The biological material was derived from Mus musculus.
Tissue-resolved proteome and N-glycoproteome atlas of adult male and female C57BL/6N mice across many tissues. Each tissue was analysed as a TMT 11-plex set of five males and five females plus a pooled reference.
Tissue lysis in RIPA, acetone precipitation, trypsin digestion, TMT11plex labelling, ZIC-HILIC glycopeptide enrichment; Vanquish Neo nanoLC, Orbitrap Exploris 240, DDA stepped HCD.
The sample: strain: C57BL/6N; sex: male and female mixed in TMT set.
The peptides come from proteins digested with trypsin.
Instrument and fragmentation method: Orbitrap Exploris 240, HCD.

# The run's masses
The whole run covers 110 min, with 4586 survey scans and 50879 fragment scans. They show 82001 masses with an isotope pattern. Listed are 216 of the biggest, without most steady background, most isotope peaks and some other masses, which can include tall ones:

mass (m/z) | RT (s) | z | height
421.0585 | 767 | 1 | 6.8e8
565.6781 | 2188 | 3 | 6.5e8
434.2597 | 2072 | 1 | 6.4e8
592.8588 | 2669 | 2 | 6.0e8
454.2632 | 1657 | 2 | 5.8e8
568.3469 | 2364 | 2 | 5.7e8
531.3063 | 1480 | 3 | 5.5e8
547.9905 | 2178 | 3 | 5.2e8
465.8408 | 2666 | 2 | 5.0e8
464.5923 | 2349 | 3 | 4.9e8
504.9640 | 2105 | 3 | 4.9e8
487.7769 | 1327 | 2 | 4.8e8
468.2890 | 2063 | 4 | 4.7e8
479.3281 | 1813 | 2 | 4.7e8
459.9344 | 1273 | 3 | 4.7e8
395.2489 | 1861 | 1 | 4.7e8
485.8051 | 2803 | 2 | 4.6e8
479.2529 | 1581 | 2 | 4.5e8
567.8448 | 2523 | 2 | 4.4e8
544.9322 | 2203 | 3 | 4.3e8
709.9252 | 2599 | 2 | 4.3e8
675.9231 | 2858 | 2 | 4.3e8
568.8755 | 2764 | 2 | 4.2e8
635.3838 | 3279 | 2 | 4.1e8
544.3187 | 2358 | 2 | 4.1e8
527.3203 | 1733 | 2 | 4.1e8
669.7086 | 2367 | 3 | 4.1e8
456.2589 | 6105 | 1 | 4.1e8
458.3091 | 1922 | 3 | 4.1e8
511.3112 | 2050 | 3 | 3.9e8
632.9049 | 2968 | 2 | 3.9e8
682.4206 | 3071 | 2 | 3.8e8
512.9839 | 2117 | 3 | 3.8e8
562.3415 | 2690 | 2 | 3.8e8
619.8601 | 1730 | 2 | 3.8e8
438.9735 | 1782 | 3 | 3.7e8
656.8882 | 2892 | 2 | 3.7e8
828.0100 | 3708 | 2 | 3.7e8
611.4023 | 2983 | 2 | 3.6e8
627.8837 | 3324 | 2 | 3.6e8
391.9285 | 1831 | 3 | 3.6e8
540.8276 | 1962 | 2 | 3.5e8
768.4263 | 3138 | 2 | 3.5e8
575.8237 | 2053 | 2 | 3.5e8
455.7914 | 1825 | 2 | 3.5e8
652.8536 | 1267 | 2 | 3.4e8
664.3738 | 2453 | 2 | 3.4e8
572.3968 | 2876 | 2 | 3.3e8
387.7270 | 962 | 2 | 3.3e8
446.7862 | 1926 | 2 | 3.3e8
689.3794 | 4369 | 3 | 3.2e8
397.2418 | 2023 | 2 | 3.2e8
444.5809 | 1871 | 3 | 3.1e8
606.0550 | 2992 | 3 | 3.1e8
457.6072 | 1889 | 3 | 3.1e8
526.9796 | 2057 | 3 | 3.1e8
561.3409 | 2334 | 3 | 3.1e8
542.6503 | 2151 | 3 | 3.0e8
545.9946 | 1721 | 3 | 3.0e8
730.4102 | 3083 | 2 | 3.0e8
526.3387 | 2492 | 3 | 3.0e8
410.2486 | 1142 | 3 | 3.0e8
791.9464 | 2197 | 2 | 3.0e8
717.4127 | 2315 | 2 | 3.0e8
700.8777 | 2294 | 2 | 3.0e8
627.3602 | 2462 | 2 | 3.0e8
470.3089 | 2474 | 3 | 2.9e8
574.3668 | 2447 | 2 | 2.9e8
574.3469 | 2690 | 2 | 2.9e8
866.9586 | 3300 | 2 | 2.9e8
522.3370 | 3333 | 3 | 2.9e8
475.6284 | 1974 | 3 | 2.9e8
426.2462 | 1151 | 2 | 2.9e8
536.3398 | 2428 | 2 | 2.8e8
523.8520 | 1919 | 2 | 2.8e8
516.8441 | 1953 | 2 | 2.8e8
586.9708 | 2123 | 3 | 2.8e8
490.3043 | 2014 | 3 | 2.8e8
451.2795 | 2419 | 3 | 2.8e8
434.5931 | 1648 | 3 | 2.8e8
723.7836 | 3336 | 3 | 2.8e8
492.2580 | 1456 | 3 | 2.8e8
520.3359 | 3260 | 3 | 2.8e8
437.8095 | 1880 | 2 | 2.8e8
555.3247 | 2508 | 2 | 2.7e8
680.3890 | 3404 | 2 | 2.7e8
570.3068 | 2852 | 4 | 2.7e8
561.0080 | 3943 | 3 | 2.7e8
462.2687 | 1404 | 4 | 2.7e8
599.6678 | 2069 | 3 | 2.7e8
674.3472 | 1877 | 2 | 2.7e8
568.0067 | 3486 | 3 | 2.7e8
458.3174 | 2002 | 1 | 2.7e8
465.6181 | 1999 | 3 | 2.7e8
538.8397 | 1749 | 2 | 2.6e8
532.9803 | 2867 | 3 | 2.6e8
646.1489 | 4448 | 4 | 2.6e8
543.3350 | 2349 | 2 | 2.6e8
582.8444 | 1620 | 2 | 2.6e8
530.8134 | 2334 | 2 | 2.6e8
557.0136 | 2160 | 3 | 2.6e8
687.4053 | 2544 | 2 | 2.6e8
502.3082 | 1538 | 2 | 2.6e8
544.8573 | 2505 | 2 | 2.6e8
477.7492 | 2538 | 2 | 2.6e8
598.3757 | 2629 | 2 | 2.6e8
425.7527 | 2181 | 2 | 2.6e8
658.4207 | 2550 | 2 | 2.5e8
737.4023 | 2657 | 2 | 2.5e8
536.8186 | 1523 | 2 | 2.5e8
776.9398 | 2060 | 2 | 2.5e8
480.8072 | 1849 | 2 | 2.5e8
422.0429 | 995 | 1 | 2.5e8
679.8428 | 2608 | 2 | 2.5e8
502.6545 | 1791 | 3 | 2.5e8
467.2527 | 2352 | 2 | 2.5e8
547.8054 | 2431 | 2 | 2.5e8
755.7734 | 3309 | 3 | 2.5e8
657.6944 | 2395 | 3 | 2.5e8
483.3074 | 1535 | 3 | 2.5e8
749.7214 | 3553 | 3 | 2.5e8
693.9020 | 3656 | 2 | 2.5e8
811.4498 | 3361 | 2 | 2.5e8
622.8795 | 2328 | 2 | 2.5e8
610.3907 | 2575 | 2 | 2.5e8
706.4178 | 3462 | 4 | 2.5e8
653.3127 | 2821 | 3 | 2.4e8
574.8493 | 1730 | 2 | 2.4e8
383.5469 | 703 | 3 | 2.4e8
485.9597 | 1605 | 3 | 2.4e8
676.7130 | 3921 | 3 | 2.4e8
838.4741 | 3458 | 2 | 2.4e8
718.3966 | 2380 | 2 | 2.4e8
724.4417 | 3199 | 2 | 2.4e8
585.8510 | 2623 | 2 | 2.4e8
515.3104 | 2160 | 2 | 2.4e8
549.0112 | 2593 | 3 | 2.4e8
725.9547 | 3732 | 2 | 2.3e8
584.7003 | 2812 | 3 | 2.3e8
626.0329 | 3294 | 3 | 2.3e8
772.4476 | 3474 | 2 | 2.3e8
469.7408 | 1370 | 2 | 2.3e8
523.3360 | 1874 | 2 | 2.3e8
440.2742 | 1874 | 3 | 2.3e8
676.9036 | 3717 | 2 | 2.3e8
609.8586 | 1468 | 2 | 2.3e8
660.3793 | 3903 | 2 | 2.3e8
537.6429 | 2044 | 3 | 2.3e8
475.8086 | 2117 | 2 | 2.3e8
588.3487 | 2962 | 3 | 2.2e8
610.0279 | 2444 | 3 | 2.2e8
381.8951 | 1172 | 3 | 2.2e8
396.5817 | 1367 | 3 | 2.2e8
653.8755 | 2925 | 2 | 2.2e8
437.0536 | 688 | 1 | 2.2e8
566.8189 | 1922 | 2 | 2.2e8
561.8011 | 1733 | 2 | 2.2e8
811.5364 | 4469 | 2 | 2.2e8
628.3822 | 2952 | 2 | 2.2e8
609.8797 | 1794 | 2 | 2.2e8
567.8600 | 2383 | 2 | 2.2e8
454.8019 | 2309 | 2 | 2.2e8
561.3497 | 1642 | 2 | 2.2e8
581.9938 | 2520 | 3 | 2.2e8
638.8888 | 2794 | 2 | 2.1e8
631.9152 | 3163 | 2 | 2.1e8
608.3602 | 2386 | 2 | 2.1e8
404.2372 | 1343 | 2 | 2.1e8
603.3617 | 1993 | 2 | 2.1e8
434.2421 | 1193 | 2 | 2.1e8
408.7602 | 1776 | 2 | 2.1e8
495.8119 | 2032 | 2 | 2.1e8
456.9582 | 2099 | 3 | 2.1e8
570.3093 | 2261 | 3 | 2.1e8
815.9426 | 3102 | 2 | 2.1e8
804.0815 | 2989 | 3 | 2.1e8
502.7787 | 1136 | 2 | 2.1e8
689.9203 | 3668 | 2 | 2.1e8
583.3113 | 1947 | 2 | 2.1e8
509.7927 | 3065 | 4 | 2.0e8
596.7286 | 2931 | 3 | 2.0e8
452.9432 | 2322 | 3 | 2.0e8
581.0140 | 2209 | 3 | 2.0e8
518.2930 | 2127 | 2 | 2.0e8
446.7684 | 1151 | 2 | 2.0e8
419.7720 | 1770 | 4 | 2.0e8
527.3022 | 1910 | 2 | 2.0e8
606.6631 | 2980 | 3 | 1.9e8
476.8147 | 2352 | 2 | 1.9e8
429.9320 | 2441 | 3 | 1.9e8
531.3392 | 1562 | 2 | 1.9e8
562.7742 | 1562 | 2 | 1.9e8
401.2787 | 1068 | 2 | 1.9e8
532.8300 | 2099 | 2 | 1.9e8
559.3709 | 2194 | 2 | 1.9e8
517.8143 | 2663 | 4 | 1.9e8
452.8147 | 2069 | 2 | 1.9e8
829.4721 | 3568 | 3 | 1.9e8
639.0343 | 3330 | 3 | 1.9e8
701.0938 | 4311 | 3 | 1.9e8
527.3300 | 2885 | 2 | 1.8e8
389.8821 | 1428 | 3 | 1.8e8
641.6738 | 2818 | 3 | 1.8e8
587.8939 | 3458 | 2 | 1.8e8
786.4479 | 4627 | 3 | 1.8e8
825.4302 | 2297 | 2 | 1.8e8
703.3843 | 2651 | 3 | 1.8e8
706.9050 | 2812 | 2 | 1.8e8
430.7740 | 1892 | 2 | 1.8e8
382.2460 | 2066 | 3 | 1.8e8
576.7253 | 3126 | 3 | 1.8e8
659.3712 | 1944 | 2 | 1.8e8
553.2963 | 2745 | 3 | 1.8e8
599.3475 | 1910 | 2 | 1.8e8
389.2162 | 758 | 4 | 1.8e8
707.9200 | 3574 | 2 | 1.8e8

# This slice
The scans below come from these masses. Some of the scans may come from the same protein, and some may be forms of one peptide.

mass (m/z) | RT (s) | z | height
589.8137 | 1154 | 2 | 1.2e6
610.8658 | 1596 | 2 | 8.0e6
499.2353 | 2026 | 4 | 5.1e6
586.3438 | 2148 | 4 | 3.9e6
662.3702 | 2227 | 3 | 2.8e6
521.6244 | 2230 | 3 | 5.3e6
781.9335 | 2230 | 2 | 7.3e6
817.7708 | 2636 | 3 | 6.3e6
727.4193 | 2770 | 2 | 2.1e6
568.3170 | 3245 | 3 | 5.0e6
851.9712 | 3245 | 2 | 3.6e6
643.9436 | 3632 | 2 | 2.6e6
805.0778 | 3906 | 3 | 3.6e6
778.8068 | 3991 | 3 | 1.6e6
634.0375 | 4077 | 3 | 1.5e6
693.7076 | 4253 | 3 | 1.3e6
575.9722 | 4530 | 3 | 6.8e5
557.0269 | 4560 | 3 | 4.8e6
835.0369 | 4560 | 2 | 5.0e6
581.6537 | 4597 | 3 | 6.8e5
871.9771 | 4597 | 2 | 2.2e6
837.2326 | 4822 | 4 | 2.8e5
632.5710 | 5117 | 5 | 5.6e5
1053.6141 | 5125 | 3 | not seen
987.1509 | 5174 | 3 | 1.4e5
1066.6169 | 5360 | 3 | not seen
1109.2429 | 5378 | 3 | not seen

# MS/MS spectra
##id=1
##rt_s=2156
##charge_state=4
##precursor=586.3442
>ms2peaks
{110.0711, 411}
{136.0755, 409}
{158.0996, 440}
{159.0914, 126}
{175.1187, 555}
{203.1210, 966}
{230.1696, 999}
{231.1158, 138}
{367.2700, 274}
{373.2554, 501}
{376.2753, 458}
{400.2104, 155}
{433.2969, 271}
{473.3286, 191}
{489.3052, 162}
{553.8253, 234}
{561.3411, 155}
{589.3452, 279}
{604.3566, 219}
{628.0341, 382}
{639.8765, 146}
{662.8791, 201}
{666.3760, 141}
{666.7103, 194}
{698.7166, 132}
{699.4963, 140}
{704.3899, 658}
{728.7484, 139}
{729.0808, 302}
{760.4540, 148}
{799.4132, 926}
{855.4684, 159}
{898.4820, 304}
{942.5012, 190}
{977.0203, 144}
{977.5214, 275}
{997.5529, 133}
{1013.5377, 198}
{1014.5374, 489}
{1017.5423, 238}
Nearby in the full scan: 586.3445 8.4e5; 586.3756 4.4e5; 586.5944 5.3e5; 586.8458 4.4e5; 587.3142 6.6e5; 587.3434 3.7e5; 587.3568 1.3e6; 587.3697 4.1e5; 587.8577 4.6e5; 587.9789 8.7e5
Peptide call: [TMT6plex]-K[TMT6plex]YMEENDQLK[TMT6plex]K[TMT6plex]
Match confidence: tentative, 60%
Peak assignments: 376.2753 = y1; 367.2700 = y2(2+); 136.0755 = Y immonium; 230.1696 = whole tag

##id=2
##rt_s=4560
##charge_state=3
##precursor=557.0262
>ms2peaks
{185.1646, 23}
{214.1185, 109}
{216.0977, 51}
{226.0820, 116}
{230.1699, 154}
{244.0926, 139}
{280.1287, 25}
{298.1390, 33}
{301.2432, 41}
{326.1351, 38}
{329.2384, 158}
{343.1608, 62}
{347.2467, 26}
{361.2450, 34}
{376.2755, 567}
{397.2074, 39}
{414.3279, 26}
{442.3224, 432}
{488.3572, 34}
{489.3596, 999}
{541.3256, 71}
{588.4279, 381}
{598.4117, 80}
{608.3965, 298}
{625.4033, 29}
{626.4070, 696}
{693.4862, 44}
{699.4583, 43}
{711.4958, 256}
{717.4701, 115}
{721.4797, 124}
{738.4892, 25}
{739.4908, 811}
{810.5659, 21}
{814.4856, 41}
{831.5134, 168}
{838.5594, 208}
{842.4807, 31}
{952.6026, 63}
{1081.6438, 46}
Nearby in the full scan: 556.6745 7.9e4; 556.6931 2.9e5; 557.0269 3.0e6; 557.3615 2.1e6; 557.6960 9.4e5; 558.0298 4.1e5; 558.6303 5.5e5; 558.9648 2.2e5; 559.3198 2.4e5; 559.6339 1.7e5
Peptide call: [TMT6plex]-VLPSIVNEVLK[TMT6plex]
Match confidence: confident, 99%
Peak assignments: 376.2755 = y1; 489.3596 = y2; 588.4279 = y3; 717.4701 = y4; 831.5134 = y5; 329.2384 = b1; 442.3224 = b2; 626.4070 = b4; 739.4908 = b5; 838.5594 = b6; 952.6026 = b7; 1081.6438 = b8; 699.4583 = y4-18; 814.4856 = y5-17; 608.3965 = b4-18; 721.4797 = b5-18; 301.2432 = a1; 414.3279 = a2; 598.4117 = a4; 711.4958 = a5; 810.5659 = a6; 214.1185 = internal VN; 216.0977 = internal NE-28; 226.0820 = internal NE-18; 244.0926 = internal NE; 343.1608 = internal VNE; 230.1699 = whole tag

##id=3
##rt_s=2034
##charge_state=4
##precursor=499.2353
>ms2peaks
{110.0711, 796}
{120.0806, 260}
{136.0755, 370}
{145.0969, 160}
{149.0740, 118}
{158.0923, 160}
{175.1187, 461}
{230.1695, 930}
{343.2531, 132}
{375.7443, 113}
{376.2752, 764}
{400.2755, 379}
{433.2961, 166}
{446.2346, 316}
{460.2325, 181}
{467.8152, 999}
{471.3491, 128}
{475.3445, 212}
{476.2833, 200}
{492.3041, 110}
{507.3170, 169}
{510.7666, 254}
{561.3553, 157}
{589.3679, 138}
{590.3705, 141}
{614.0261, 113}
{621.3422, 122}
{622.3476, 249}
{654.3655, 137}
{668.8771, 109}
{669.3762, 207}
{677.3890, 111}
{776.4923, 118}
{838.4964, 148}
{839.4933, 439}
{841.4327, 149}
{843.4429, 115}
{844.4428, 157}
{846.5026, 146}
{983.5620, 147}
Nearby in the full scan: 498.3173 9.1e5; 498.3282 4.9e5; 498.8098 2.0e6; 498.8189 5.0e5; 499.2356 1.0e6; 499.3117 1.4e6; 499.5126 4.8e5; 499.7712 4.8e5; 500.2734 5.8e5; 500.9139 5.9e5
Peptide call: unassigned

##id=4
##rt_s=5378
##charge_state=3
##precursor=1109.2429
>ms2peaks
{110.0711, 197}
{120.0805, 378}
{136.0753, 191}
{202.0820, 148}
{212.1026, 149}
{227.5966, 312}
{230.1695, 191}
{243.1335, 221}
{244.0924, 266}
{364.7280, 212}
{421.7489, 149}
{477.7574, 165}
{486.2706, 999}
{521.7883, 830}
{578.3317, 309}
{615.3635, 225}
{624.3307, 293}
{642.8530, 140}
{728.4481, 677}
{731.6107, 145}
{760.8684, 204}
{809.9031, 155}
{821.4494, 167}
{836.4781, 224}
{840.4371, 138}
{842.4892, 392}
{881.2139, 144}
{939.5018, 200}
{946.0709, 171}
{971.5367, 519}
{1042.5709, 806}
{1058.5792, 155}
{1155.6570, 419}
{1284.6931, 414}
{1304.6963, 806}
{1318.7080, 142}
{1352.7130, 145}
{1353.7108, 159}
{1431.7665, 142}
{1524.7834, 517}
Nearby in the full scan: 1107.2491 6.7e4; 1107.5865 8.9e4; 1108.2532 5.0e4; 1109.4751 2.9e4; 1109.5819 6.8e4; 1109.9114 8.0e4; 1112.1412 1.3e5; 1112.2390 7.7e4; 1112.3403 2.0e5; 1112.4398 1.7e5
Peptide call: [TMT6plex]-DAAHLVNQDDPNVLEIWNLVFIQYNR
Match confidence: tentative, 60%
Peak assignments: 840.4371 = y6; 939.5018 = y7; 1352.7130 = y10; 624.3307 = b4; 836.4781 = b6; 809.9031 = b13(2+); 110.0711 = H immonium; 120.0805 = F immonium; 136.0753 = Y immonium; 230.1695 = whole tag; 1353.7108 = y10 isotope

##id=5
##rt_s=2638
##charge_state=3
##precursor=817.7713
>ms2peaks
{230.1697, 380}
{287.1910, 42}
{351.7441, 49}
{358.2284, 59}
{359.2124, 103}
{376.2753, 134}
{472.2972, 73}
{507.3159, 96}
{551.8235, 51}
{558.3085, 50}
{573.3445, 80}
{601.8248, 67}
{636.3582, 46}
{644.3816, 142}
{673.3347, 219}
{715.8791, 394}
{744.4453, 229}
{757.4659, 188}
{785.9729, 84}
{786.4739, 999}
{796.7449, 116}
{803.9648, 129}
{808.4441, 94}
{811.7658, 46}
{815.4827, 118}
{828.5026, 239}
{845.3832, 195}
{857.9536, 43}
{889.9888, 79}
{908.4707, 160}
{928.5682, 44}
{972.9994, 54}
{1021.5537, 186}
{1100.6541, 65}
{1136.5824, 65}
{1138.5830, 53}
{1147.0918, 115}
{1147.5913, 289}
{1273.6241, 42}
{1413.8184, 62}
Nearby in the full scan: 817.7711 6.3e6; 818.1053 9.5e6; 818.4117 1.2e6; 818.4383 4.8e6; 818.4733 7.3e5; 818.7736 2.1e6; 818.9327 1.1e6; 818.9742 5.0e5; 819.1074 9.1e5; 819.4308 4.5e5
Peptide call: [TMT6plex]-GAAEDGDK[TMT6plex]LDIGNTEMK[TMT6plex]
Match confidence: confident, 99%
Peak assignments: 376.2753 = y1; 507.3159 = y2; 636.3582 = y3; 908.4707 = y6; 1021.5537 = y7; 1136.5824 = y8; 803.9648 = y10(2+); 889.9888 = y12(2+); 287.1910 = b1; 358.2284 = b2; 558.3085 = b4; 673.3347 = b5; 845.3832 = b7; 601.8248 = b8(2+); 715.8791 = b10(2+); 857.9536 = b13(2+); 972.9994 = b15(2+); 811.7658 = prec-18(3+); 230.1697 = whole tag
Probable co-eluting peptide: [TMT6plex]-EITALAPSTM[Oxidation]K[TMT6plex]/2 at m/z 818.47, with 472.2972 = b2; 573.3445 = b3; 644.3816 = b4; 757.4659 = b5; 808.4441 = y5; 828.5026 = b6

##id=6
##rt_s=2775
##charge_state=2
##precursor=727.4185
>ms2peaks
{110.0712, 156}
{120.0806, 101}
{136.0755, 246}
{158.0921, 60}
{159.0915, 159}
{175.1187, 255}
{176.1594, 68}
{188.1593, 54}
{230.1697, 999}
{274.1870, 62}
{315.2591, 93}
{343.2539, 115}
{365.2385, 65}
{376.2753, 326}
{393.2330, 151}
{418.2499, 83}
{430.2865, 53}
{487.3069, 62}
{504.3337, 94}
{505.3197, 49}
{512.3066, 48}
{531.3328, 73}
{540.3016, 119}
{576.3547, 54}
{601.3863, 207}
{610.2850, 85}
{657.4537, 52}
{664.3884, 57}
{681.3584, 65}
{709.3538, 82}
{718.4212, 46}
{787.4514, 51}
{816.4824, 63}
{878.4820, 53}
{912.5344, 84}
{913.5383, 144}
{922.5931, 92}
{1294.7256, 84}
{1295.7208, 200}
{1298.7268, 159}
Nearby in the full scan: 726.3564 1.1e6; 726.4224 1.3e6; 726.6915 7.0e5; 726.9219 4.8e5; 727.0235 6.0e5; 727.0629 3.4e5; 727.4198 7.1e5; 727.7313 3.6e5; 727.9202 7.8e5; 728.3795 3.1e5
Peptide call: [TMT6plex]-LSAYVDEAK[TMT6plex]
Match confidence: fairly confident, 95%
Peak assignments: 376.2753 = y1; 576.3547 = y3; 343.2539 = b1; 430.2865 = b2; 664.3884 = b4; 878.4820 = b6; 315.2591 = a1; 136.0755 = Y immonium; 230.1697 = whole tag

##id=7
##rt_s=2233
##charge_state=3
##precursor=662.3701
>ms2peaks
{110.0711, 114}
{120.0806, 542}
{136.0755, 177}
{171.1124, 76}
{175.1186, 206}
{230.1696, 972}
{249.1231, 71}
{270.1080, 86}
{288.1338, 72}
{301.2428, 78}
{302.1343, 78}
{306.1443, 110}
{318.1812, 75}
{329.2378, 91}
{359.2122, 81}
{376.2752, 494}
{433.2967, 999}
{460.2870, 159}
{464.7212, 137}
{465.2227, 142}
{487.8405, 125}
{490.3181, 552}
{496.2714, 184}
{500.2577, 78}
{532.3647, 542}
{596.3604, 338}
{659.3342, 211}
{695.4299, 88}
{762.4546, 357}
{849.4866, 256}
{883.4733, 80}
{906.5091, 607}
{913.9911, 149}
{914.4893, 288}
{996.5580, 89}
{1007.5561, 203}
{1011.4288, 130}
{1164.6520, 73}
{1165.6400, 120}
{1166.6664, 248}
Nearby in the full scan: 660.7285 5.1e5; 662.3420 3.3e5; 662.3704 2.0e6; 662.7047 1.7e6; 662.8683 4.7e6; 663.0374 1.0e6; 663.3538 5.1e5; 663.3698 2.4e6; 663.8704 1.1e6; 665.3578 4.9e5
Peptide call: [TMT6plex]-YMEENDQLK[TMT6plex]K[TMT6plex]
Match confidence: tentative, 60%
Peak assignments: 376.2752 = y1; 487.8405 = y4(2+); 1011.4288 = b6; 496.2714 = a2; 136.0755 = Y immonium; 230.1696 = whole tag

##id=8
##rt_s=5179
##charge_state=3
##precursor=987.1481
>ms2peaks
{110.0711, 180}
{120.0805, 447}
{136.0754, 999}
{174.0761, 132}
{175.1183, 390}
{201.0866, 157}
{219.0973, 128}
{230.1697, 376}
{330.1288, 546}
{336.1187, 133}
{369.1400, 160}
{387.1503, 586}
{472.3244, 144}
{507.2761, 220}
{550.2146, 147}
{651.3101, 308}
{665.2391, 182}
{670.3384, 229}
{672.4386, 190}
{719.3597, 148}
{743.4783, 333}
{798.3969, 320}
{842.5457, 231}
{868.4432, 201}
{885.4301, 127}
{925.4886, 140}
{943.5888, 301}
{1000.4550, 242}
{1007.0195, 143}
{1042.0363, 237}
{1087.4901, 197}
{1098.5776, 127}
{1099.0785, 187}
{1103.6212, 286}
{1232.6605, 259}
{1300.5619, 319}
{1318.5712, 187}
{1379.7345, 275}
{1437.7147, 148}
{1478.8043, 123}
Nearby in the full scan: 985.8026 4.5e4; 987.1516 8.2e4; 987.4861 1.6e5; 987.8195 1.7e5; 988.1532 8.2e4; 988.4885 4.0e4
Peptide call: [TMT6plex]-YNYQSDSSGSYVFEC[Carbamidomethyl]TVATVLALR
Match confidence: confident, 99%
Peak assignments: 175.1183 = y1; 472.3244 = y4; 672.4386 = y6; 743.4783 = y7; 842.5457 = y8; 943.5888 = y9; 1103.6212 = y10; 1232.6605 = y11; 1379.7345 = y12; 1478.8043 = y13; 507.2761 = b2; 670.3384 = b3; 798.3969 = b4; 885.4301 = b5; 1000.4550 = b6; 1087.4901 = b7; 1318.5712 = b10; 1300.5619 = b10-18; 120.0805 = F immonium; 136.0754 = Y immonium; 230.1697 = whole tag

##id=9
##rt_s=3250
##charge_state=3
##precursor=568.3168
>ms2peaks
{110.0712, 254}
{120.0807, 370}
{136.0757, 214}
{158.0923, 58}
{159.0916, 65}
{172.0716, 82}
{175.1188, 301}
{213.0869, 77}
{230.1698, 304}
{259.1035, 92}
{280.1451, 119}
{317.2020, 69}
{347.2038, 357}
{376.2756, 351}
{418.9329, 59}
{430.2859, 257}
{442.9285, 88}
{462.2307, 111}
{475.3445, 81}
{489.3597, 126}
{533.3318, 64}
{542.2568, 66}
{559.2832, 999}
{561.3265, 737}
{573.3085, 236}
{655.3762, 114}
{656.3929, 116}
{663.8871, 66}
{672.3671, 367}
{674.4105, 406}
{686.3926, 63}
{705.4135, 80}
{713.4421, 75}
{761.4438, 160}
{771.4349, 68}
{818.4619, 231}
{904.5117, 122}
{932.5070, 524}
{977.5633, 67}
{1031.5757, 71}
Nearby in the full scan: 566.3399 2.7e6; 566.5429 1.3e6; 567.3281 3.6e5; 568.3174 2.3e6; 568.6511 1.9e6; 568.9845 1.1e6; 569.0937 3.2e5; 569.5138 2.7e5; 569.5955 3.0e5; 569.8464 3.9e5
Peptide call: [TMT6plex]-SIMISGNVLPDATR
Match confidence: confident, 99%
Peak assignments: 175.1188 = y1; 347.2038 = y3; 462.2307 = y4; 559.2832 = y5; 280.1451 = y5(2+); 672.3671 = y6; 771.4349 = y7; 317.2020 = b1; 430.2859 = b2; 561.3265 = b3; 674.4105 = b4; 761.4438 = b5; 818.4619 = b6; 932.5070 = b7; 1031.5757 = b8; 158.0923 = y1-17; 542.2568 = y5-17; 533.3318 = a3; 904.5117 = a7; 172.0716 = internal GN; 213.0869 = internal PD; 259.1035 = internal SGN; 230.1698 = whole tag

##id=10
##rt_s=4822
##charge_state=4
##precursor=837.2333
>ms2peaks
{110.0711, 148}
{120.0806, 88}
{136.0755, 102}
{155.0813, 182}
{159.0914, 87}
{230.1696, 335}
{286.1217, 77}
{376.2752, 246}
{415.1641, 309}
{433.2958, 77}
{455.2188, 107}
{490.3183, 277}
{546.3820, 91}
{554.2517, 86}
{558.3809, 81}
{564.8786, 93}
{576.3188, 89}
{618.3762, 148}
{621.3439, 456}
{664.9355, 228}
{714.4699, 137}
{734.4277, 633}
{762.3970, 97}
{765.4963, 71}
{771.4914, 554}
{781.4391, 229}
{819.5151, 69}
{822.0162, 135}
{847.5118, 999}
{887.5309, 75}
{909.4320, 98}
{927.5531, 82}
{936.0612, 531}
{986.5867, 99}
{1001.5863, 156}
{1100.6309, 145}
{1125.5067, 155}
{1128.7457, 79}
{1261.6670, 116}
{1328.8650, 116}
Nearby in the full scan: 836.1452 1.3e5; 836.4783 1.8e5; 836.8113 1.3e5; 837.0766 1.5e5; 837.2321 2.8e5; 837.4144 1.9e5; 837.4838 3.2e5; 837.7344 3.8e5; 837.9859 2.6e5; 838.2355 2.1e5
Peptide call: [TMT6plex]-LYDLLPGMELTPMNTVSLK[TMT6plex]PQGIK[TMT6plex]
Match confidence: confident, 99%
Peak assignments: 376.2752 = y1; 546.3820 = y3; 771.4914 = y5; 1128.7457 = y6; 564.8786 = y6(2+); 1328.8650 = y8; 664.9355 = y8(2+); 714.4699 = y9(2+); 822.0162 = y11(2+); 887.5309 = y12(2+); 936.0612 = y13(2+); 986.5867 = y14(2+); 621.3439 = b3; 734.4277 = b4; 847.5118 = b5; 1001.5863 = b7; 1261.6670 = b9; 927.5531 = y13-17(2+); 819.5151 = a5; 155.0813 = internal PG; 286.1217 = internal PGM; 415.1641 = internal PGME; 558.3809 = internal SLK[TMT6plex]; 136.0755 = Y immonium; 230.1696 = whole tag

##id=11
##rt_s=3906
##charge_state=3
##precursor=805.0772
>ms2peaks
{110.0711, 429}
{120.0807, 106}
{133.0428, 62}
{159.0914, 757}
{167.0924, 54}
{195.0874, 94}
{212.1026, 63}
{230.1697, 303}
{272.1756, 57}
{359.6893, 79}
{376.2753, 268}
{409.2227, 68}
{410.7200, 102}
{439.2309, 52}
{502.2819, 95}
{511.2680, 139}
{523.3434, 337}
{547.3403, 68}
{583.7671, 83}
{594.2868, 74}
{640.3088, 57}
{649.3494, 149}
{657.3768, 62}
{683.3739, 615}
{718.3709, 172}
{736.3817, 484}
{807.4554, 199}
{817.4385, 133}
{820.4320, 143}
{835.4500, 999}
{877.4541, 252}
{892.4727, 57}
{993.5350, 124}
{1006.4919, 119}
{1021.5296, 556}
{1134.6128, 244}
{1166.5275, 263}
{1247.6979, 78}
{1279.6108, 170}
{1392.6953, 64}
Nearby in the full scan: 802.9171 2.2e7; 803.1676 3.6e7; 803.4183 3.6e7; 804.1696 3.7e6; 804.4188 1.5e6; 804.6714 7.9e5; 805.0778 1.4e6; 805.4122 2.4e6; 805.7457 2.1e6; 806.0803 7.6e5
Peptide call: [TMT6plex]-GQSFSVWIIC[Carbamidomethyl]EGHC[Carbamidomethyl]FK[TMT6plex]
Match confidence: confident, 99%
Peak assignments: 376.2753 = y1; 523.3434 = y2; 683.3739 = y3; 820.4320 = y4; 410.7200 = y4(2+); 877.4541 = y5; 439.2309 = y5(2+); 1006.4919 = y6; 1166.5275 = y7; 583.7671 = y7(2+); 1279.6108 = y8; 640.3088 = y8(2+); 1392.6953 = y9; 502.2819 = b3; 649.3494 = b4; 736.3817 = b5; 835.4500 = b6; 1021.5296 = b7; 1134.6128 = b8; 1247.6979 = b9; 718.3709 = b5-18; 817.4385 = b6-18; 807.4554 = a6; 993.5350 = a7; 167.0924 = internal GH-28; 195.0874 = internal GH; 110.0711 = H immonium; 120.0807 = F immonium; 133.0428 = C(cam) immonium; 159.0914 = W immonium; 230.1697 = whole tag

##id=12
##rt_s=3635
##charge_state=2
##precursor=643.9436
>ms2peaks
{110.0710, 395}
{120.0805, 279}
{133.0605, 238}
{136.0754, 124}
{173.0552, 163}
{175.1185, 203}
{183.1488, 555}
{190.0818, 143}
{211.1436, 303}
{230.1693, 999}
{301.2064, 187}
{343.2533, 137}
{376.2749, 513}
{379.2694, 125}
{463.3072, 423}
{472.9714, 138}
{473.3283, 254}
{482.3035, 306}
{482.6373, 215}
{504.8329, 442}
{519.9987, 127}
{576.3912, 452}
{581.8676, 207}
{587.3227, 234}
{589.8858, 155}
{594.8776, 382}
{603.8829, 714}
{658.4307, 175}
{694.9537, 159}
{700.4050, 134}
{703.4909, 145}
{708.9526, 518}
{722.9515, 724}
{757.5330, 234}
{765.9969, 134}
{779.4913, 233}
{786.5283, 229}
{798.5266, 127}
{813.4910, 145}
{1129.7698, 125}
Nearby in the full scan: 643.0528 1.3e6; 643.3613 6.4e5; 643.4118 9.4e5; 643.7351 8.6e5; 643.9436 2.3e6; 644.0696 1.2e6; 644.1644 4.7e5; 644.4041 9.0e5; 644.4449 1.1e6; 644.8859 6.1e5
Peptide call: [TMT6plex]-ALGITLIK[TMT6plex]
Match confidence: fairly confident, 85%
Peak assignments: 376.2749 = y1; 703.4909 = y4; 301.2064 = b1; 798.5266 = b6; 230.1693 = whole tag

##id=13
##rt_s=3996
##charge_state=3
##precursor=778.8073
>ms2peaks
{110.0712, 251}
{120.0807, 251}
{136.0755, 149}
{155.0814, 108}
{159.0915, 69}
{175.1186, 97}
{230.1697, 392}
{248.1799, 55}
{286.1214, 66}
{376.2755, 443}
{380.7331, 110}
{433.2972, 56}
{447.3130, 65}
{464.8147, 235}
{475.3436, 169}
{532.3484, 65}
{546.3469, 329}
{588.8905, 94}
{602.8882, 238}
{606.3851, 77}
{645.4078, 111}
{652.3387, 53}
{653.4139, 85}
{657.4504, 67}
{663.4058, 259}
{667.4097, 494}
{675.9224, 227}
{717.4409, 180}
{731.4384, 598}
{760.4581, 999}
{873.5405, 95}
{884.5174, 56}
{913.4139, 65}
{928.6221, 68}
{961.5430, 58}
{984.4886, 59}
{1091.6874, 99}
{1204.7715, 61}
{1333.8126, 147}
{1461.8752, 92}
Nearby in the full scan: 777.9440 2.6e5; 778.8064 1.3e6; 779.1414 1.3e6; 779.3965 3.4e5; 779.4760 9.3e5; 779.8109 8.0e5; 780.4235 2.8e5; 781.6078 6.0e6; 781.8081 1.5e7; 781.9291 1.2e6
Peptide call: [TMT6plex]-LK[TMT6plex]VEYLEQLPGMVK[TMT6plex]
Match confidence: confident, 99%
Peak assignments: 376.2755 = y1; 475.3436 = y2; 606.3851 = y3; 663.4058 = y4; 760.4581 = y5; 380.7331 = y5(2+); 873.5405 = y6; 928.6221 = b4; 464.8147 = b4(2+); 1091.6874 = b5; 546.3469 = b5(2+); 1204.7715 = b6; 602.8882 = b6(2+); 1333.8126 = b7; 667.4097 = b7(2+); 1461.8752 = b8; 731.4384 = b8(2+); 155.0814 = internal PG; 286.1214 = internal PGM; 136.0755 = Y immonium; 230.1697 = whole tag

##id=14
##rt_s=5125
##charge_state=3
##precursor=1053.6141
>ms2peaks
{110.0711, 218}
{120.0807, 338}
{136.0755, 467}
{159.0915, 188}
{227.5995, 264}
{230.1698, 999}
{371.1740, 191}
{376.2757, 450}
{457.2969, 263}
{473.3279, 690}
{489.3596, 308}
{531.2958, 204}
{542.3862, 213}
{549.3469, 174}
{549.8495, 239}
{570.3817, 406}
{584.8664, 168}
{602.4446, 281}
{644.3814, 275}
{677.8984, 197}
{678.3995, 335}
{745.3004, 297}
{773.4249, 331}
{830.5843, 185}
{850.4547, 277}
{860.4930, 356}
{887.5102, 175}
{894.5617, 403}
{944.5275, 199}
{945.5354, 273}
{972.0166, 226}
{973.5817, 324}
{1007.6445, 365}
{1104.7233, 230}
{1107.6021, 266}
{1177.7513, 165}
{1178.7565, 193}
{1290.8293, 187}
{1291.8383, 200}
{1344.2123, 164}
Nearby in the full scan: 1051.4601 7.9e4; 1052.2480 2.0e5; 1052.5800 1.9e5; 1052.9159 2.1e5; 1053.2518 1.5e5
Peptide call: [TMT6plex]-K[TMT6plex]PLHYAADC[Carbamidomethyl]GQLEILEFLLLK[TMT6plex]
Match confidence: fairly confident, 90%
Peak assignments: 376.2757 = y1; 489.3596 = y2; 602.4446 = y3; 1104.7233 = y7; 549.3469 = b5(2+); 584.8664 = b6(2+); 677.8984 = b8(2+); 850.4547 = b11(2+); 110.0711 = H immonium; 120.0807 = F immonium; 136.0755 = Y immonium; 230.1698 = whole tag; 549.8495 = b5(2+) isotope
Probable co-eluting peptide: [TMT6plex]-ETAIELGYLTAEQFDEWVK[TMT6plex]PK[TMT6plex]/3 at m/z 1052.25, with 473.3279 = y2; 531.2958 = b3; 644.3814 = b4; 773.4249 = b5; 830.5843 = y3

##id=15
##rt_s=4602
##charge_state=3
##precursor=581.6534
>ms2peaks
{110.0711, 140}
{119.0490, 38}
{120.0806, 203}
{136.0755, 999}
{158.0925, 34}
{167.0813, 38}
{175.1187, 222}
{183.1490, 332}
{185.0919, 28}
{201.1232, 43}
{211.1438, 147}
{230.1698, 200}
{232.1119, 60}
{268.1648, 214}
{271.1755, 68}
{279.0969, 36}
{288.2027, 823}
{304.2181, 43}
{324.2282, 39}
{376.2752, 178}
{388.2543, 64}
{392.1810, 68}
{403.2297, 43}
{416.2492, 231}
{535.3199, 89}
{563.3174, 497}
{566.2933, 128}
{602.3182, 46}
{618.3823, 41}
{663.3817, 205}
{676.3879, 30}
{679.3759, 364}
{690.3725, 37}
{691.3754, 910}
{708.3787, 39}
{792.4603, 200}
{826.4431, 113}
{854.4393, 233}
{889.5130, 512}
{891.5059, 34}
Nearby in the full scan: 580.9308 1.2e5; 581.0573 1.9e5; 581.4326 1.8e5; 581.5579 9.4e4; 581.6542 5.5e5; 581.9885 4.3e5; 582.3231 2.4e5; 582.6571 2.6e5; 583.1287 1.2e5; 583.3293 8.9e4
Peptide call: [TMT6plex]-WFQYPIIYDIR
Match confidence: confident, 99%
Peak assignments: 175.1187 = y1; 288.2027 = y2; 403.2297 = y3; 566.2933 = y4; 679.3759 = y5; 792.4603 = y6; 889.5130 = y7; 416.2492 = b1; 563.3174 = b2; 691.3754 = b3; 854.4393 = b4; 158.0925 = y1-17; 271.1755 = y2-17; 388.2543 = a1; 535.3199 = a2; 663.3817 = a3; 826.4431 = a4; 183.1490 = internal PI-28; 211.1438 = internal PI; 279.0969 = internal YD; 324.2282 = internal PII; 392.1810 = internal IYD; 602.3182 = internal PIIYD; 120.0806 = F immonium; 136.0755 = Y immonium; 230.1698 = whole tag

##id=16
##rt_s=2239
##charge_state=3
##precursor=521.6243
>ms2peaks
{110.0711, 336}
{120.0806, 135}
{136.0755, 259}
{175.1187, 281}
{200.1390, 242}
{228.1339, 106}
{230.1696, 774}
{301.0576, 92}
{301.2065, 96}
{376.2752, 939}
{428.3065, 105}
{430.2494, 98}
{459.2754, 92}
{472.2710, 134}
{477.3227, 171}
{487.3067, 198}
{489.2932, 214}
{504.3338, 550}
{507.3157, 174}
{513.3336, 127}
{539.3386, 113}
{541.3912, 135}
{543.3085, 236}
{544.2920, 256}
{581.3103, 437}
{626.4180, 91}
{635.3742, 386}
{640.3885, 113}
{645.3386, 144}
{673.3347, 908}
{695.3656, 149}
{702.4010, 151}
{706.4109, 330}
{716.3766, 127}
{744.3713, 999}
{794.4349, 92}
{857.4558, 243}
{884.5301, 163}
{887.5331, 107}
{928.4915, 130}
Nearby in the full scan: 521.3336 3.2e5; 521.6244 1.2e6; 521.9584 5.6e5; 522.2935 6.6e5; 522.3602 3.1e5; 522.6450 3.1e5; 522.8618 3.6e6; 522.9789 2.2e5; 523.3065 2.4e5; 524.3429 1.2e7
Peptide call: [TMT6plex]-AENEALAMQK[TMT6plex]
Match confidence: confident, 99%
Peak assignments: 376.2752 = y1; 504.3338 = y2; 635.3742 = y3; 706.4109 = y4; 301.2065 = b1; 430.2494 = b2; 544.2920 = b3; 673.3347 = b4; 744.3713 = b5; 857.4558 = b6; 928.4915 = b7; 487.3067 = y2-17; 645.3386 = a4; 716.3766 = a5; 230.1696 = whole tag

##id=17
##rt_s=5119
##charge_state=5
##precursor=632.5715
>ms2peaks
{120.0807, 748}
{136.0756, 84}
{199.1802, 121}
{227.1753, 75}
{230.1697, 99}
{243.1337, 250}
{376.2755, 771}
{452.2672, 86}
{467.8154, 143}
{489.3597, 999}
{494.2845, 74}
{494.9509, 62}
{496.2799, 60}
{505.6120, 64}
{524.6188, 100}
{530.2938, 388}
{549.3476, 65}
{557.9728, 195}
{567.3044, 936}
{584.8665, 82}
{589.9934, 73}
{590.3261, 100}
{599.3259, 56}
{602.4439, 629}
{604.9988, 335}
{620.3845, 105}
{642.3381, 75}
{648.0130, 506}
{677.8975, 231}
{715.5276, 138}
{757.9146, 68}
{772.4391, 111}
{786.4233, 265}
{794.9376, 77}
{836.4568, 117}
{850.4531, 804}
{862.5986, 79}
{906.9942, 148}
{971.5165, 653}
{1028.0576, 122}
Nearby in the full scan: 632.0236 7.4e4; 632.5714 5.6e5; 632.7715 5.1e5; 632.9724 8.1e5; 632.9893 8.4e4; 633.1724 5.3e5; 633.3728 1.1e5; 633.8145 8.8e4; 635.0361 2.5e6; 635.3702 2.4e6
Same neutral mass as scan 14, at another charge and at about the same time. Shared peaks include scan 14's b5(2+), b6(2+), b8(2+), b11(2+), y1, y2 and y3.
Peptide call: [TMT6plex]-K[TMT6plex]PLHYAADC[Carbamidomethyl]GQLEILEFLLLK[TMT6plex]
Match confidence: confident, 99%
Peak assignments: 376.2755 = y1; 489.3597 = y2; 602.4439 = y3; 715.5276 = y4; 862.5986 = y5; 467.8154 = b4(2+); 549.3476 = b5(2+); 584.8665 = b6(2+); 620.3845 = b7(2+); 677.8975 = b8(2+); 452.2672 = b8(3+); 757.9146 = b9(2+); 505.6120 = b9(3+); 786.4233 = b10(2+); 524.6188 = b10(3+); 850.4531 = b11(2+); 567.3044 = b11(3+); 906.9942 = b12(2+); 604.9988 = b12(3+); 971.5165 = b13(2+); 648.0130 = b13(3+); 1028.0576 = b14(2+); 199.1802 = internal IL-28; 227.1753 = internal IL; 243.1337 = internal LE; 120.0807 = F immonium; 136.0756 = Y immonium; 230.1697 = whole tag

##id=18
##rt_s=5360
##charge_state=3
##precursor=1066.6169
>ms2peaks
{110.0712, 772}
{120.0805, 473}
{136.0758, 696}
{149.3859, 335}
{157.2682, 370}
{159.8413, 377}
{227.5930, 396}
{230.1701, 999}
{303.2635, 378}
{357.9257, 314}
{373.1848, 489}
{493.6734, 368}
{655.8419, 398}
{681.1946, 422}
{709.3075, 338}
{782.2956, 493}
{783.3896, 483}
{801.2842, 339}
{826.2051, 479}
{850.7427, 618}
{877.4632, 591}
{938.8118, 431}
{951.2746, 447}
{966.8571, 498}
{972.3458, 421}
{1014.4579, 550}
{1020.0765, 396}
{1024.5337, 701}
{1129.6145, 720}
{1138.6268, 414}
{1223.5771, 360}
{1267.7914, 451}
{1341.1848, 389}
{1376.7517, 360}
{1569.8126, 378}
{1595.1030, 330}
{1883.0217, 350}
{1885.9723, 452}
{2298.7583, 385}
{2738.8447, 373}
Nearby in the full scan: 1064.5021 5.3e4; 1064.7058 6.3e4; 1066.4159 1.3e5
Peptide call: not identified

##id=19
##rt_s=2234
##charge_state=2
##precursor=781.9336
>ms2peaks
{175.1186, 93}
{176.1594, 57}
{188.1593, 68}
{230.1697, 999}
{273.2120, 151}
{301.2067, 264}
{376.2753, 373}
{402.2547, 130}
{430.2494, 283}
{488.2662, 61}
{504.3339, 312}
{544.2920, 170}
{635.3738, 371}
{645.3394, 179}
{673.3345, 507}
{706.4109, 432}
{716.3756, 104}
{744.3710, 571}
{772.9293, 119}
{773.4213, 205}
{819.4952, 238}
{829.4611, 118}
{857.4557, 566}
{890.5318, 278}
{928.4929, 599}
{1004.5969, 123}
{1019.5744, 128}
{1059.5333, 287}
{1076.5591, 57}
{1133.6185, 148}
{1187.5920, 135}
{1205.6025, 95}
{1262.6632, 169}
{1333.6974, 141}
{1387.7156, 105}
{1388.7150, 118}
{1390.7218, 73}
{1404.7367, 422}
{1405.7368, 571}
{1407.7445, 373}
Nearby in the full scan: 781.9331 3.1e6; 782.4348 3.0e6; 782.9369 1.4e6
Same neutral mass as scan 16, at another charge and at about the same time. The peaks in common include scan 16's b4, b5, b6, b7, y1, y2, y3 and y4.
Peptide call: [TMT6plex]-AENEALAMQK[TMT6plex]
Match confidence: confident, 99%
Peak assignments: 376.2753 = y1; 504.3339 = y2; 635.3738 = y3; 706.4109 = y4; 819.4952 = y5; 890.5318 = y6; 1019.5744 = y7; 1133.6185 = y8; 1262.6632 = y9; 301.2067 = b1; 430.2494 = b2; 544.2920 = b3; 673.3345 = b4; 744.3710 = b5; 857.4557 = b6; 928.4929 = b7; 1059.5333 = b8; 1187.5920 = b9; 273.2120 = a1; 402.2547 = a2; 645.3394 = a4; 716.3756 = a5; 829.4611 = a6; 772.9293 = prec-18(2+); 773.4213 = prec-17(2+); 230.1697 = whole tag

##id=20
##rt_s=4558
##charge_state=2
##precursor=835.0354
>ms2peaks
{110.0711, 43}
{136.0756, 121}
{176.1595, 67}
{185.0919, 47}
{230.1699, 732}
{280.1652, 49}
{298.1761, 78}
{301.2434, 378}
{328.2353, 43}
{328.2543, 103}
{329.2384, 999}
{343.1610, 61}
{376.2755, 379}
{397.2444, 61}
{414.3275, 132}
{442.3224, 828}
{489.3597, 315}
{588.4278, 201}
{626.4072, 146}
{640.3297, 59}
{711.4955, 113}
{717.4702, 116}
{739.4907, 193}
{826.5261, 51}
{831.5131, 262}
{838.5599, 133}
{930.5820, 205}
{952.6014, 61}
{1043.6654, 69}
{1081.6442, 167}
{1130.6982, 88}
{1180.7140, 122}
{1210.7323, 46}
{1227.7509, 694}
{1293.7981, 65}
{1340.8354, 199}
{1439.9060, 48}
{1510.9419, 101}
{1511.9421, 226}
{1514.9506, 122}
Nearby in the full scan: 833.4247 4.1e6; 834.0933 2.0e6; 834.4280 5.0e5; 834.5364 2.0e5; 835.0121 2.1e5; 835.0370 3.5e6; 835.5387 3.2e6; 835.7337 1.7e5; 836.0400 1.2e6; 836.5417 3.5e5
Same neutral mass as scan 2, at another charge and at about the same time. Recurring here: that scan's b6, b7, b8, y1, y2, y3, y4 and y5.
Peptide call: [TMT6plex]-VLPSIVNEVLK[TMT6plex]
Match confidence: confident, 99%
Peak assignments: 376.2755 = y1; 489.3597 = y2; 588.4278 = y3; 717.4702 = y4; 831.5131 = y5; 930.5820 = y6; 1043.6654 = y7; 1130.6982 = y8; 1227.7509 = y9; 1340.8354 = y10; 329.2384 = b1; 442.3224 = b2; 626.4072 = b4; 739.4907 = b5; 838.5599 = b6; 952.6014 = b7; 1081.6442 = b8; 1180.7140 = b9; 1293.7981 = b10; 1210.7323 = y9-17; 301.2434 = a1; 414.3275 = a2; 711.4955 = a5; 826.5261 = prec-17(2+); 185.0919 = internal PS; 280.1652 = internal LPS-18; 298.1761 = internal LPS; 343.1610 = internal VNE; 397.2444 = internal PSIV; 640.3297 = internal PSIVNE; 230.1699 = whole tag

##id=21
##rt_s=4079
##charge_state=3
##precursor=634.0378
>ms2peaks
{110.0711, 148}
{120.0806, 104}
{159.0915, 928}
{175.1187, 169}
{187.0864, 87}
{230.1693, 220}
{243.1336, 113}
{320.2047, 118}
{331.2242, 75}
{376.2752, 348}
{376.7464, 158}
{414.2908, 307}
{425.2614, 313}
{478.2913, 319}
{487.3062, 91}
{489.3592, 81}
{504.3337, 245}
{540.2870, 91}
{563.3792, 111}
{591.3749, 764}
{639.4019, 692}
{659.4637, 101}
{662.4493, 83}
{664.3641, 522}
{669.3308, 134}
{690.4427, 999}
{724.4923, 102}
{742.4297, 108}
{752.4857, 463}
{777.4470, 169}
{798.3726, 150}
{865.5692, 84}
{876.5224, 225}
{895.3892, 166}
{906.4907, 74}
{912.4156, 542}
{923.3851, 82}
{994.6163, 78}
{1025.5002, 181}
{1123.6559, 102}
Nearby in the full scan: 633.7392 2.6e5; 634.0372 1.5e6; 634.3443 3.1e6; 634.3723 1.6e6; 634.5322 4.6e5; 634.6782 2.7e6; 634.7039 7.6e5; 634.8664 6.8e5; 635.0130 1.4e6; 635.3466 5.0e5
Peptide call: [TMT6plex]-LAPQILEEIC[Carbamidomethyl]QK[TMT6plex]
Match confidence: confident, 99%
Peak assignments: 376.2752 = y1; 504.3337 = y2; 664.3641 = y3; 777.4470 = y4; 906.4907 = y5; 414.2908 = b2; 639.4019 = b4; 752.4857 = b5; 865.5692 = b6; 994.6163 = b7; 1123.6559 = b8; 487.3062 = y2-17; 724.4923 = a5; 230.1693 = whole tag
Probable co-eluting peptide: [TMT6plex]-TFLVWINEEDHLR/3 at m/z 634.34, with 175.1187 = y1; 425.2614 = y3; 540.2870 = y4; 669.3308 = y5; 690.4427 = b4; 798.3726 = y6; 876.5224 = b5; 912.4156 = y7; 1025.5002 = y8

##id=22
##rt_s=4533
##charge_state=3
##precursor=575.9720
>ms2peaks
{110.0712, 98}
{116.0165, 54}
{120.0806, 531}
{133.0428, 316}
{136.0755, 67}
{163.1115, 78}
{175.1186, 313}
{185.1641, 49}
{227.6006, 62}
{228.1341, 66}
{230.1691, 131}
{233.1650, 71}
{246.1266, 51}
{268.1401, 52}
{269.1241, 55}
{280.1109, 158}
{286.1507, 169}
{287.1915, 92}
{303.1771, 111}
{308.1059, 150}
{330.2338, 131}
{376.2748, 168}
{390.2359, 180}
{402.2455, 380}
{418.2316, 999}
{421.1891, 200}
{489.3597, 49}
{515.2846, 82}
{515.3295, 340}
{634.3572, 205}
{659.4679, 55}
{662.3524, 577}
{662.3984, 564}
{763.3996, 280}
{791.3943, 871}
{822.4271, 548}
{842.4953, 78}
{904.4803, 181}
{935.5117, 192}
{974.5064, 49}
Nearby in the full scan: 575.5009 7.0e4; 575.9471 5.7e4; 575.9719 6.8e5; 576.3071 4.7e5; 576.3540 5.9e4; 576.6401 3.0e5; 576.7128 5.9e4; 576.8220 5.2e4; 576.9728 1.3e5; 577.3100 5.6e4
Peptide call: [TMT6plex]-GMPFELC[Carbamidomethyl]FLVQR
Match confidence: confident, 99%
Peak assignments: 175.1186 = y1; 303.1771 = y2; 402.2455 = y3; 515.3295 = y4; 662.3984 = y5; 822.4271 = y6; 935.5117 = y7; 287.1915 = b1; 418.2316 = b2; 515.2846 = b3; 662.3524 = b4; 791.3943 = b5; 904.4803 = b6; 286.1507 = y2-17; 390.2359 = a2; 634.3572 = a4; 763.3996 = a5; 228.1341 = internal VQ; 280.1109 = internal C[Carbamidomethyl]F-28; 308.1059 = internal C[Carbamidomethyl]F; 421.1891 = internal LC[Carbamidomethyl]F; 120.0806 = F immonium; 133.0428 = C(cam) immonium; 230.1691 = whole tag

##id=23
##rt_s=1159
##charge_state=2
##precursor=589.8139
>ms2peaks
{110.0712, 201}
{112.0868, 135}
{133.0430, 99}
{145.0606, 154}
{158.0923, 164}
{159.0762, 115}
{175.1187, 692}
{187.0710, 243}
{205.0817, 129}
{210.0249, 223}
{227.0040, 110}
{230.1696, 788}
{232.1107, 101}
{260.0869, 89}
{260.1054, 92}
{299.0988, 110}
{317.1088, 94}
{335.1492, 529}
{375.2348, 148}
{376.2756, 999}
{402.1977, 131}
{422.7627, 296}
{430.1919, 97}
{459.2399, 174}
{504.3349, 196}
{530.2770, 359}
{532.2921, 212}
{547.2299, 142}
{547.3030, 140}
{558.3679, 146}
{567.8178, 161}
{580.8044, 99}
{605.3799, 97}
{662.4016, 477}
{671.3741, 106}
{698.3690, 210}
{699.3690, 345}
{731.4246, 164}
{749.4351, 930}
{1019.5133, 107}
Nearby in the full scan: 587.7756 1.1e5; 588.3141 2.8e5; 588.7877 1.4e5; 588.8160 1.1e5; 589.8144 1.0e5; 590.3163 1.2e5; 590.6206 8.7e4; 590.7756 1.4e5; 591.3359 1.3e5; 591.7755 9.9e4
Peptide call: SGDGLSGTQK[TMT6plex]
Match confidence: confident, 99%
Peak assignments: 376.2756 = y1; 504.3349 = y2; 605.3799 = y3; 662.4016 = y4; 749.4351 = y5; 145.0606 = b2; 260.0869 = b3; 317.1088 = b4; 430.1919 = b5; 731.4246 = y5-18; 422.7627 = y6-18(2+); 299.0988 = b4-18; 402.1977 = a5; 580.8044 = prec-18(2+); 230.1696 = whole tag

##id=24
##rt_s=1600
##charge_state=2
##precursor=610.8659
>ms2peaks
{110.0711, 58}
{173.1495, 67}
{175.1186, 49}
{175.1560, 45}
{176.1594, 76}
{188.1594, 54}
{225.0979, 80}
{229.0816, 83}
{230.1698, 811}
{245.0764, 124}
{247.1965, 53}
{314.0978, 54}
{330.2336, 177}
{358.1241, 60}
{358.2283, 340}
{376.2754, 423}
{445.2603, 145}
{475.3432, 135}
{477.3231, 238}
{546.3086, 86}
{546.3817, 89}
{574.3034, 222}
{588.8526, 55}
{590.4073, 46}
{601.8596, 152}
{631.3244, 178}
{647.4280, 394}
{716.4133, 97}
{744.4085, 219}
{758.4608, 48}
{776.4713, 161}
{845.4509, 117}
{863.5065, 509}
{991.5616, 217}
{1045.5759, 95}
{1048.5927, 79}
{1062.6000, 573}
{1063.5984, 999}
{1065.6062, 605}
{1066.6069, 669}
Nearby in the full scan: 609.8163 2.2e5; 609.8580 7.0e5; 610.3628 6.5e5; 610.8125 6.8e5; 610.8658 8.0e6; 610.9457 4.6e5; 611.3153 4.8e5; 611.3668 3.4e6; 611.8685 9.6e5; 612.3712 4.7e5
Peptide call: [TMT6plex]-QSEGLTK[TMT6plex]
Match confidence: confident, 99%
Peak assignments: 376.2754 = y1; 477.3231 = y2; 590.4073 = y3; 647.4280 = y4; 776.4713 = y5; 863.5065 = y6; 358.2283 = b1; 445.2603 = b2; 574.3034 = b3; 631.3244 = b4; 744.4085 = b5; 845.4509 = b6; 758.4608 = y5-18; 330.2336 = a1; 546.3086 = a3; 716.4133 = a5; 601.8596 = prec-18(2+); 230.1698 = whole tag

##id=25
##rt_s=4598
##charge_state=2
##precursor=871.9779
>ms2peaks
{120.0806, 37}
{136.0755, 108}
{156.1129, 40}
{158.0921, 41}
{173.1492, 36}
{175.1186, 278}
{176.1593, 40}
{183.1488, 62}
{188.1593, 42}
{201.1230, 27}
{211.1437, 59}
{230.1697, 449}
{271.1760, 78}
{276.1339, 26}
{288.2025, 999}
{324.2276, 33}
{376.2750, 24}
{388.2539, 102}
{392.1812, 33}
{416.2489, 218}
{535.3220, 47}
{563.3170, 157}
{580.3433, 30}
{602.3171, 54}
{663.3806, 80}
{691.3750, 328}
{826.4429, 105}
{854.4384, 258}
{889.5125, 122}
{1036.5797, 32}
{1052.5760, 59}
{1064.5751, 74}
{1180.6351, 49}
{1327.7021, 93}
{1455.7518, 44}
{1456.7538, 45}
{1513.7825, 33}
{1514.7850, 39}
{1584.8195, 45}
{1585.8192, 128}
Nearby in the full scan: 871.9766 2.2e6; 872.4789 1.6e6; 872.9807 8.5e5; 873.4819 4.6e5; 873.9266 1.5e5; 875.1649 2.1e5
The same neutral mass as scan 15, at another charge and at about the same time. Shared peaks include scan 15's b1, b2, b3, b4, y1, y2 and y7.
Peptide call: [TMT6plex]-WFQYPIIYDIR
Match confidence: confident, 99%
Peak assignments: 175.1186 = y1; 288.2025 = y2; 889.5125 = y7; 1052.5760 = y8; 1180.6351 = y9; 1327.7021 = y10; 416.2489 = b1; 563.3170 = b2; 691.3750 = b3; 854.4384 = b4; 1064.5751 = b6; 1455.7518 = b9; 158.0921 = y1-17; 271.1760 = y2-17; 388.2539 = a1; 535.3220 = a2; 663.3806 = a3; 826.4429 = a4; 1036.5797 = a6; 183.1488 = internal PI-28; 211.1437 = internal PI; 276.1339 = internal FQ; 324.2276 = internal PII; 392.1812 = internal IYD; 602.3171 = internal PIIYD; 120.0806 = F immonium; 136.0755 = Y immonium; 230.1697 = whole tag; 1456.7538 = b9 isotope

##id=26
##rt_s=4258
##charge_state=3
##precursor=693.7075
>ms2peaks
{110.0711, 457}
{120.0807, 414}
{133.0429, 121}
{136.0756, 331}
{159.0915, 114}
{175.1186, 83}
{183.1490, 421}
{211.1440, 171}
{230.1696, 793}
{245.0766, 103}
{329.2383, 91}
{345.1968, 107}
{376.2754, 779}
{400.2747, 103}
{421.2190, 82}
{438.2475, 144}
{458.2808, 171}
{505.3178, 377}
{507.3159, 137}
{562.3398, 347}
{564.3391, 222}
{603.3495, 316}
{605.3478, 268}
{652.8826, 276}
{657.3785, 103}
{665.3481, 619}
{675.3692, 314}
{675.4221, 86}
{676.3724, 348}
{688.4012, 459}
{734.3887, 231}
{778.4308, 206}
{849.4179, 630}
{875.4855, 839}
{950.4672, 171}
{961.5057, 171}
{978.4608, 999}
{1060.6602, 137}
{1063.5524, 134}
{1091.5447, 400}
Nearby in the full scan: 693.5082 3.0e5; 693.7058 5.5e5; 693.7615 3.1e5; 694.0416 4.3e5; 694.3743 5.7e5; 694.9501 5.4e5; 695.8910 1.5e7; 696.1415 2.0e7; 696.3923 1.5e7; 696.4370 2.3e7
Peptide call: [TMT6plex]-DLFEDELIPLC[Carbamidomethyl]EK[TMT6plex]
Match confidence: confident, 99%
Peak assignments: 376.2754 = y1; 505.3178 = y2; 665.3481 = y3; 778.4308 = y4; 875.4855 = y5; 438.2475 = y5(2+); 345.1968 = b1; 458.2808 = b2; 605.3478 = b3; 734.3887 = b4; 849.4179 = b5; 978.4608 = b6; 1091.5447 = b7; 950.4672 = a6; 1063.5524 = a7; 183.1490 = internal IP-28; 211.1440 = internal IP; 245.0766 = internal ED; 120.0807 = F immonium; 133.0429 = C(cam) immonium; 230.1696 = whole tag

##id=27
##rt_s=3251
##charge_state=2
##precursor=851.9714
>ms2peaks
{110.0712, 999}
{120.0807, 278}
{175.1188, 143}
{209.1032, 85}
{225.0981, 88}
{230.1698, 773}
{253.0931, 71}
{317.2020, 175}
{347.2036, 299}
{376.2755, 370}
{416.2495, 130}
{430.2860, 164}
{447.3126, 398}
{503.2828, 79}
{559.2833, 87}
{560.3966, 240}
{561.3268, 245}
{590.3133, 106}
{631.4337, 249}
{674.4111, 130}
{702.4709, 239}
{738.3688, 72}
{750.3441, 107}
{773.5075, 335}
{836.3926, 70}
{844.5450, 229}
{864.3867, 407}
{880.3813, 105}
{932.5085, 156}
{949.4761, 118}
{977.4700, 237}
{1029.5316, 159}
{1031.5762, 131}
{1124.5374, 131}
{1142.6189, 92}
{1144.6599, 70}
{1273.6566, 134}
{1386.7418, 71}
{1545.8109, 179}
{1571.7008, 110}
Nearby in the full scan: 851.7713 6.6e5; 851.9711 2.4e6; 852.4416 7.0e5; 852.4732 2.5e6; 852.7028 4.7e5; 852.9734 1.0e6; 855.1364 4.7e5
The same neutral mass as scan 9, in a different charge state and at about the same time. Recurring here: that scan's b2, b3, b4, b7, b8, y1, y3 and y5.
Peptide call: [TMT6plex]-SIMISGNVLPDATR
Match confidence: confident, 99%
Peak assignments: 175.1188 = y1; 347.2036 = y3; 559.2833 = y5; 1029.5316 = y10; 1142.6189 = y11; 1273.6566 = y12; 1386.7418 = y13; 317.2020 = b1; 430.2860 = b2; 561.3268 = b3; 674.4111 = b4; 932.5085 = b7; 1031.5762 = b8; 1144.6599 = b9; 230.1698 = whole tag

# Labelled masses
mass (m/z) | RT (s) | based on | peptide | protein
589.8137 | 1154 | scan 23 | SGDGLSGTQK[TMT6plex] | A1cf
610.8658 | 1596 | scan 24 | [TMT6plex]-QSEGLTK[TMT6plex] | Bcap31
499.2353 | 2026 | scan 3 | unassigned | -
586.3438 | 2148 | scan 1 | [TMT6plex]-K[TMT6plex]YMEENDQLK[TMT6plex]K[TMT6plex] (uncertain) | Bcap31, if the peptide is right
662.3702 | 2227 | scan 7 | [TMT6plex]-YMEENDQLK[TMT6plex]K[TMT6plex] (uncertain) | Bcap31, if the peptide is right
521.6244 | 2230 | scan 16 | [TMT6plex]-AENEALAMQK[TMT6plex] | Bcap31
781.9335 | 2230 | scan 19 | [TMT6plex]-AENEALAMQK[TMT6plex] | Bcap31
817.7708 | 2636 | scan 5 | [TMT6plex]-GAAEDGDK[TMT6plex]LDIGNTEMK[TMT6plex] | Bcap31
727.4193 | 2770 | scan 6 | [TMT6plex]-LSAYVDEAK[TMT6plex] | A1cf
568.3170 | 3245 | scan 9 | [TMT6plex]-SIMISGNVLPDATR | Lgals9
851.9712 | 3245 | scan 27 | [TMT6plex]-SIMISGNVLPDATR | Lgals9
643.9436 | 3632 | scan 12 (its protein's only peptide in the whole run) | [TMT6plex]-ALGITLIK[TMT6plex] | Gpd1l (rests on one peptide)
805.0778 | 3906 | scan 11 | [TMT6plex]-GQSFSVWIIC[Carbamidomethyl]EGHC[Carbamidomethyl]FK[TMT6plex] | Lgals9
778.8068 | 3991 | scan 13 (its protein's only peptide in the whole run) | [TMT6plex]-LK[TMT6plex]VEYLEQLPGMVK[TMT6plex] | Gstm4 (rests on one peptide)
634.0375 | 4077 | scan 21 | [TMT6plex]-LAPQILEEIC[Carbamidomethyl]QK[TMT6plex] | A1cf
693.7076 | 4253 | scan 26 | [TMT6plex]-DLFEDELIPLC[Carbamidomethyl]EK[TMT6plex] | A1cf
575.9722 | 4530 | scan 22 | [TMT6plex]-GMPFELC[Carbamidomethyl]FLVQR | Lgals9
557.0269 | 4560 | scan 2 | [TMT6plex]-VLPSIVNEVLK[TMT6plex] | Phb2
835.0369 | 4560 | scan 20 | [TMT6plex]-VLPSIVNEVLK[TMT6plex] | Phb2
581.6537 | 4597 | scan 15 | [TMT6plex]-WFQYPIIYDIR | Phb2
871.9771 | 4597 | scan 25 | [TMT6plex]-WFQYPIIYDIR | Phb2
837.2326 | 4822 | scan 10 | [TMT6plex]-LYDLLPGMELTPMNTVSLK[TMT6plex]PQGIK[TMT6plex] | A1cf
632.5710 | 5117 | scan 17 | [TMT6plex]-K[TMT6plex]PLHYAADC[Carbamidomethyl]GQLEILEFLLLK[TMT6plex] | Mtpn
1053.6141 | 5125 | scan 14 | [TMT6plex]-K[TMT6plex]PLHYAADC[Carbamidomethyl]GQLEILEFLLLK[TMT6plex] | Mtpn
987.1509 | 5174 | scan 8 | [TMT6plex]-YNYQSDSSGSYVFEC[Carbamidomethyl]TVATVLALR | Aars1
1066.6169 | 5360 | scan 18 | unassigned | -
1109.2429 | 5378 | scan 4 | [TMT6plex]-DAAHLVNQDDPNVLEIWNLVFIQYNR (uncertain) | Aars1, if the peptide is right

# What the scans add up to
- Scans 2, 15, 20 and 25: 2 peptides of Prohibitin-2 (Phb2, O35129). These scans cover residues 74-84 and 132-142 of its 299 residues.
- Scans 5, 16, 19 and 24: 3 peptides of B-cell receptor-associated protein 31 (Bcap31, Q61335). These scans cover residues 160-176 and 204-220 of its 245 residues. Scans 1 and 7 may belong here too.
- Scans 6, 10, 21, 23 and 26: 5 peptides of APOBEC1 complementation factor (A1cf, Q5YD48). These scans cover residues 7-16, 66-78, 422-457 and 503-511 of its 595 residues.
- Scans 9, 11, 22 and 27: 3 peptides of Galectin-9 (Lgals9, O08573). These scans cover residues 95-106, 238-251 and 301-316 of its 353 residues.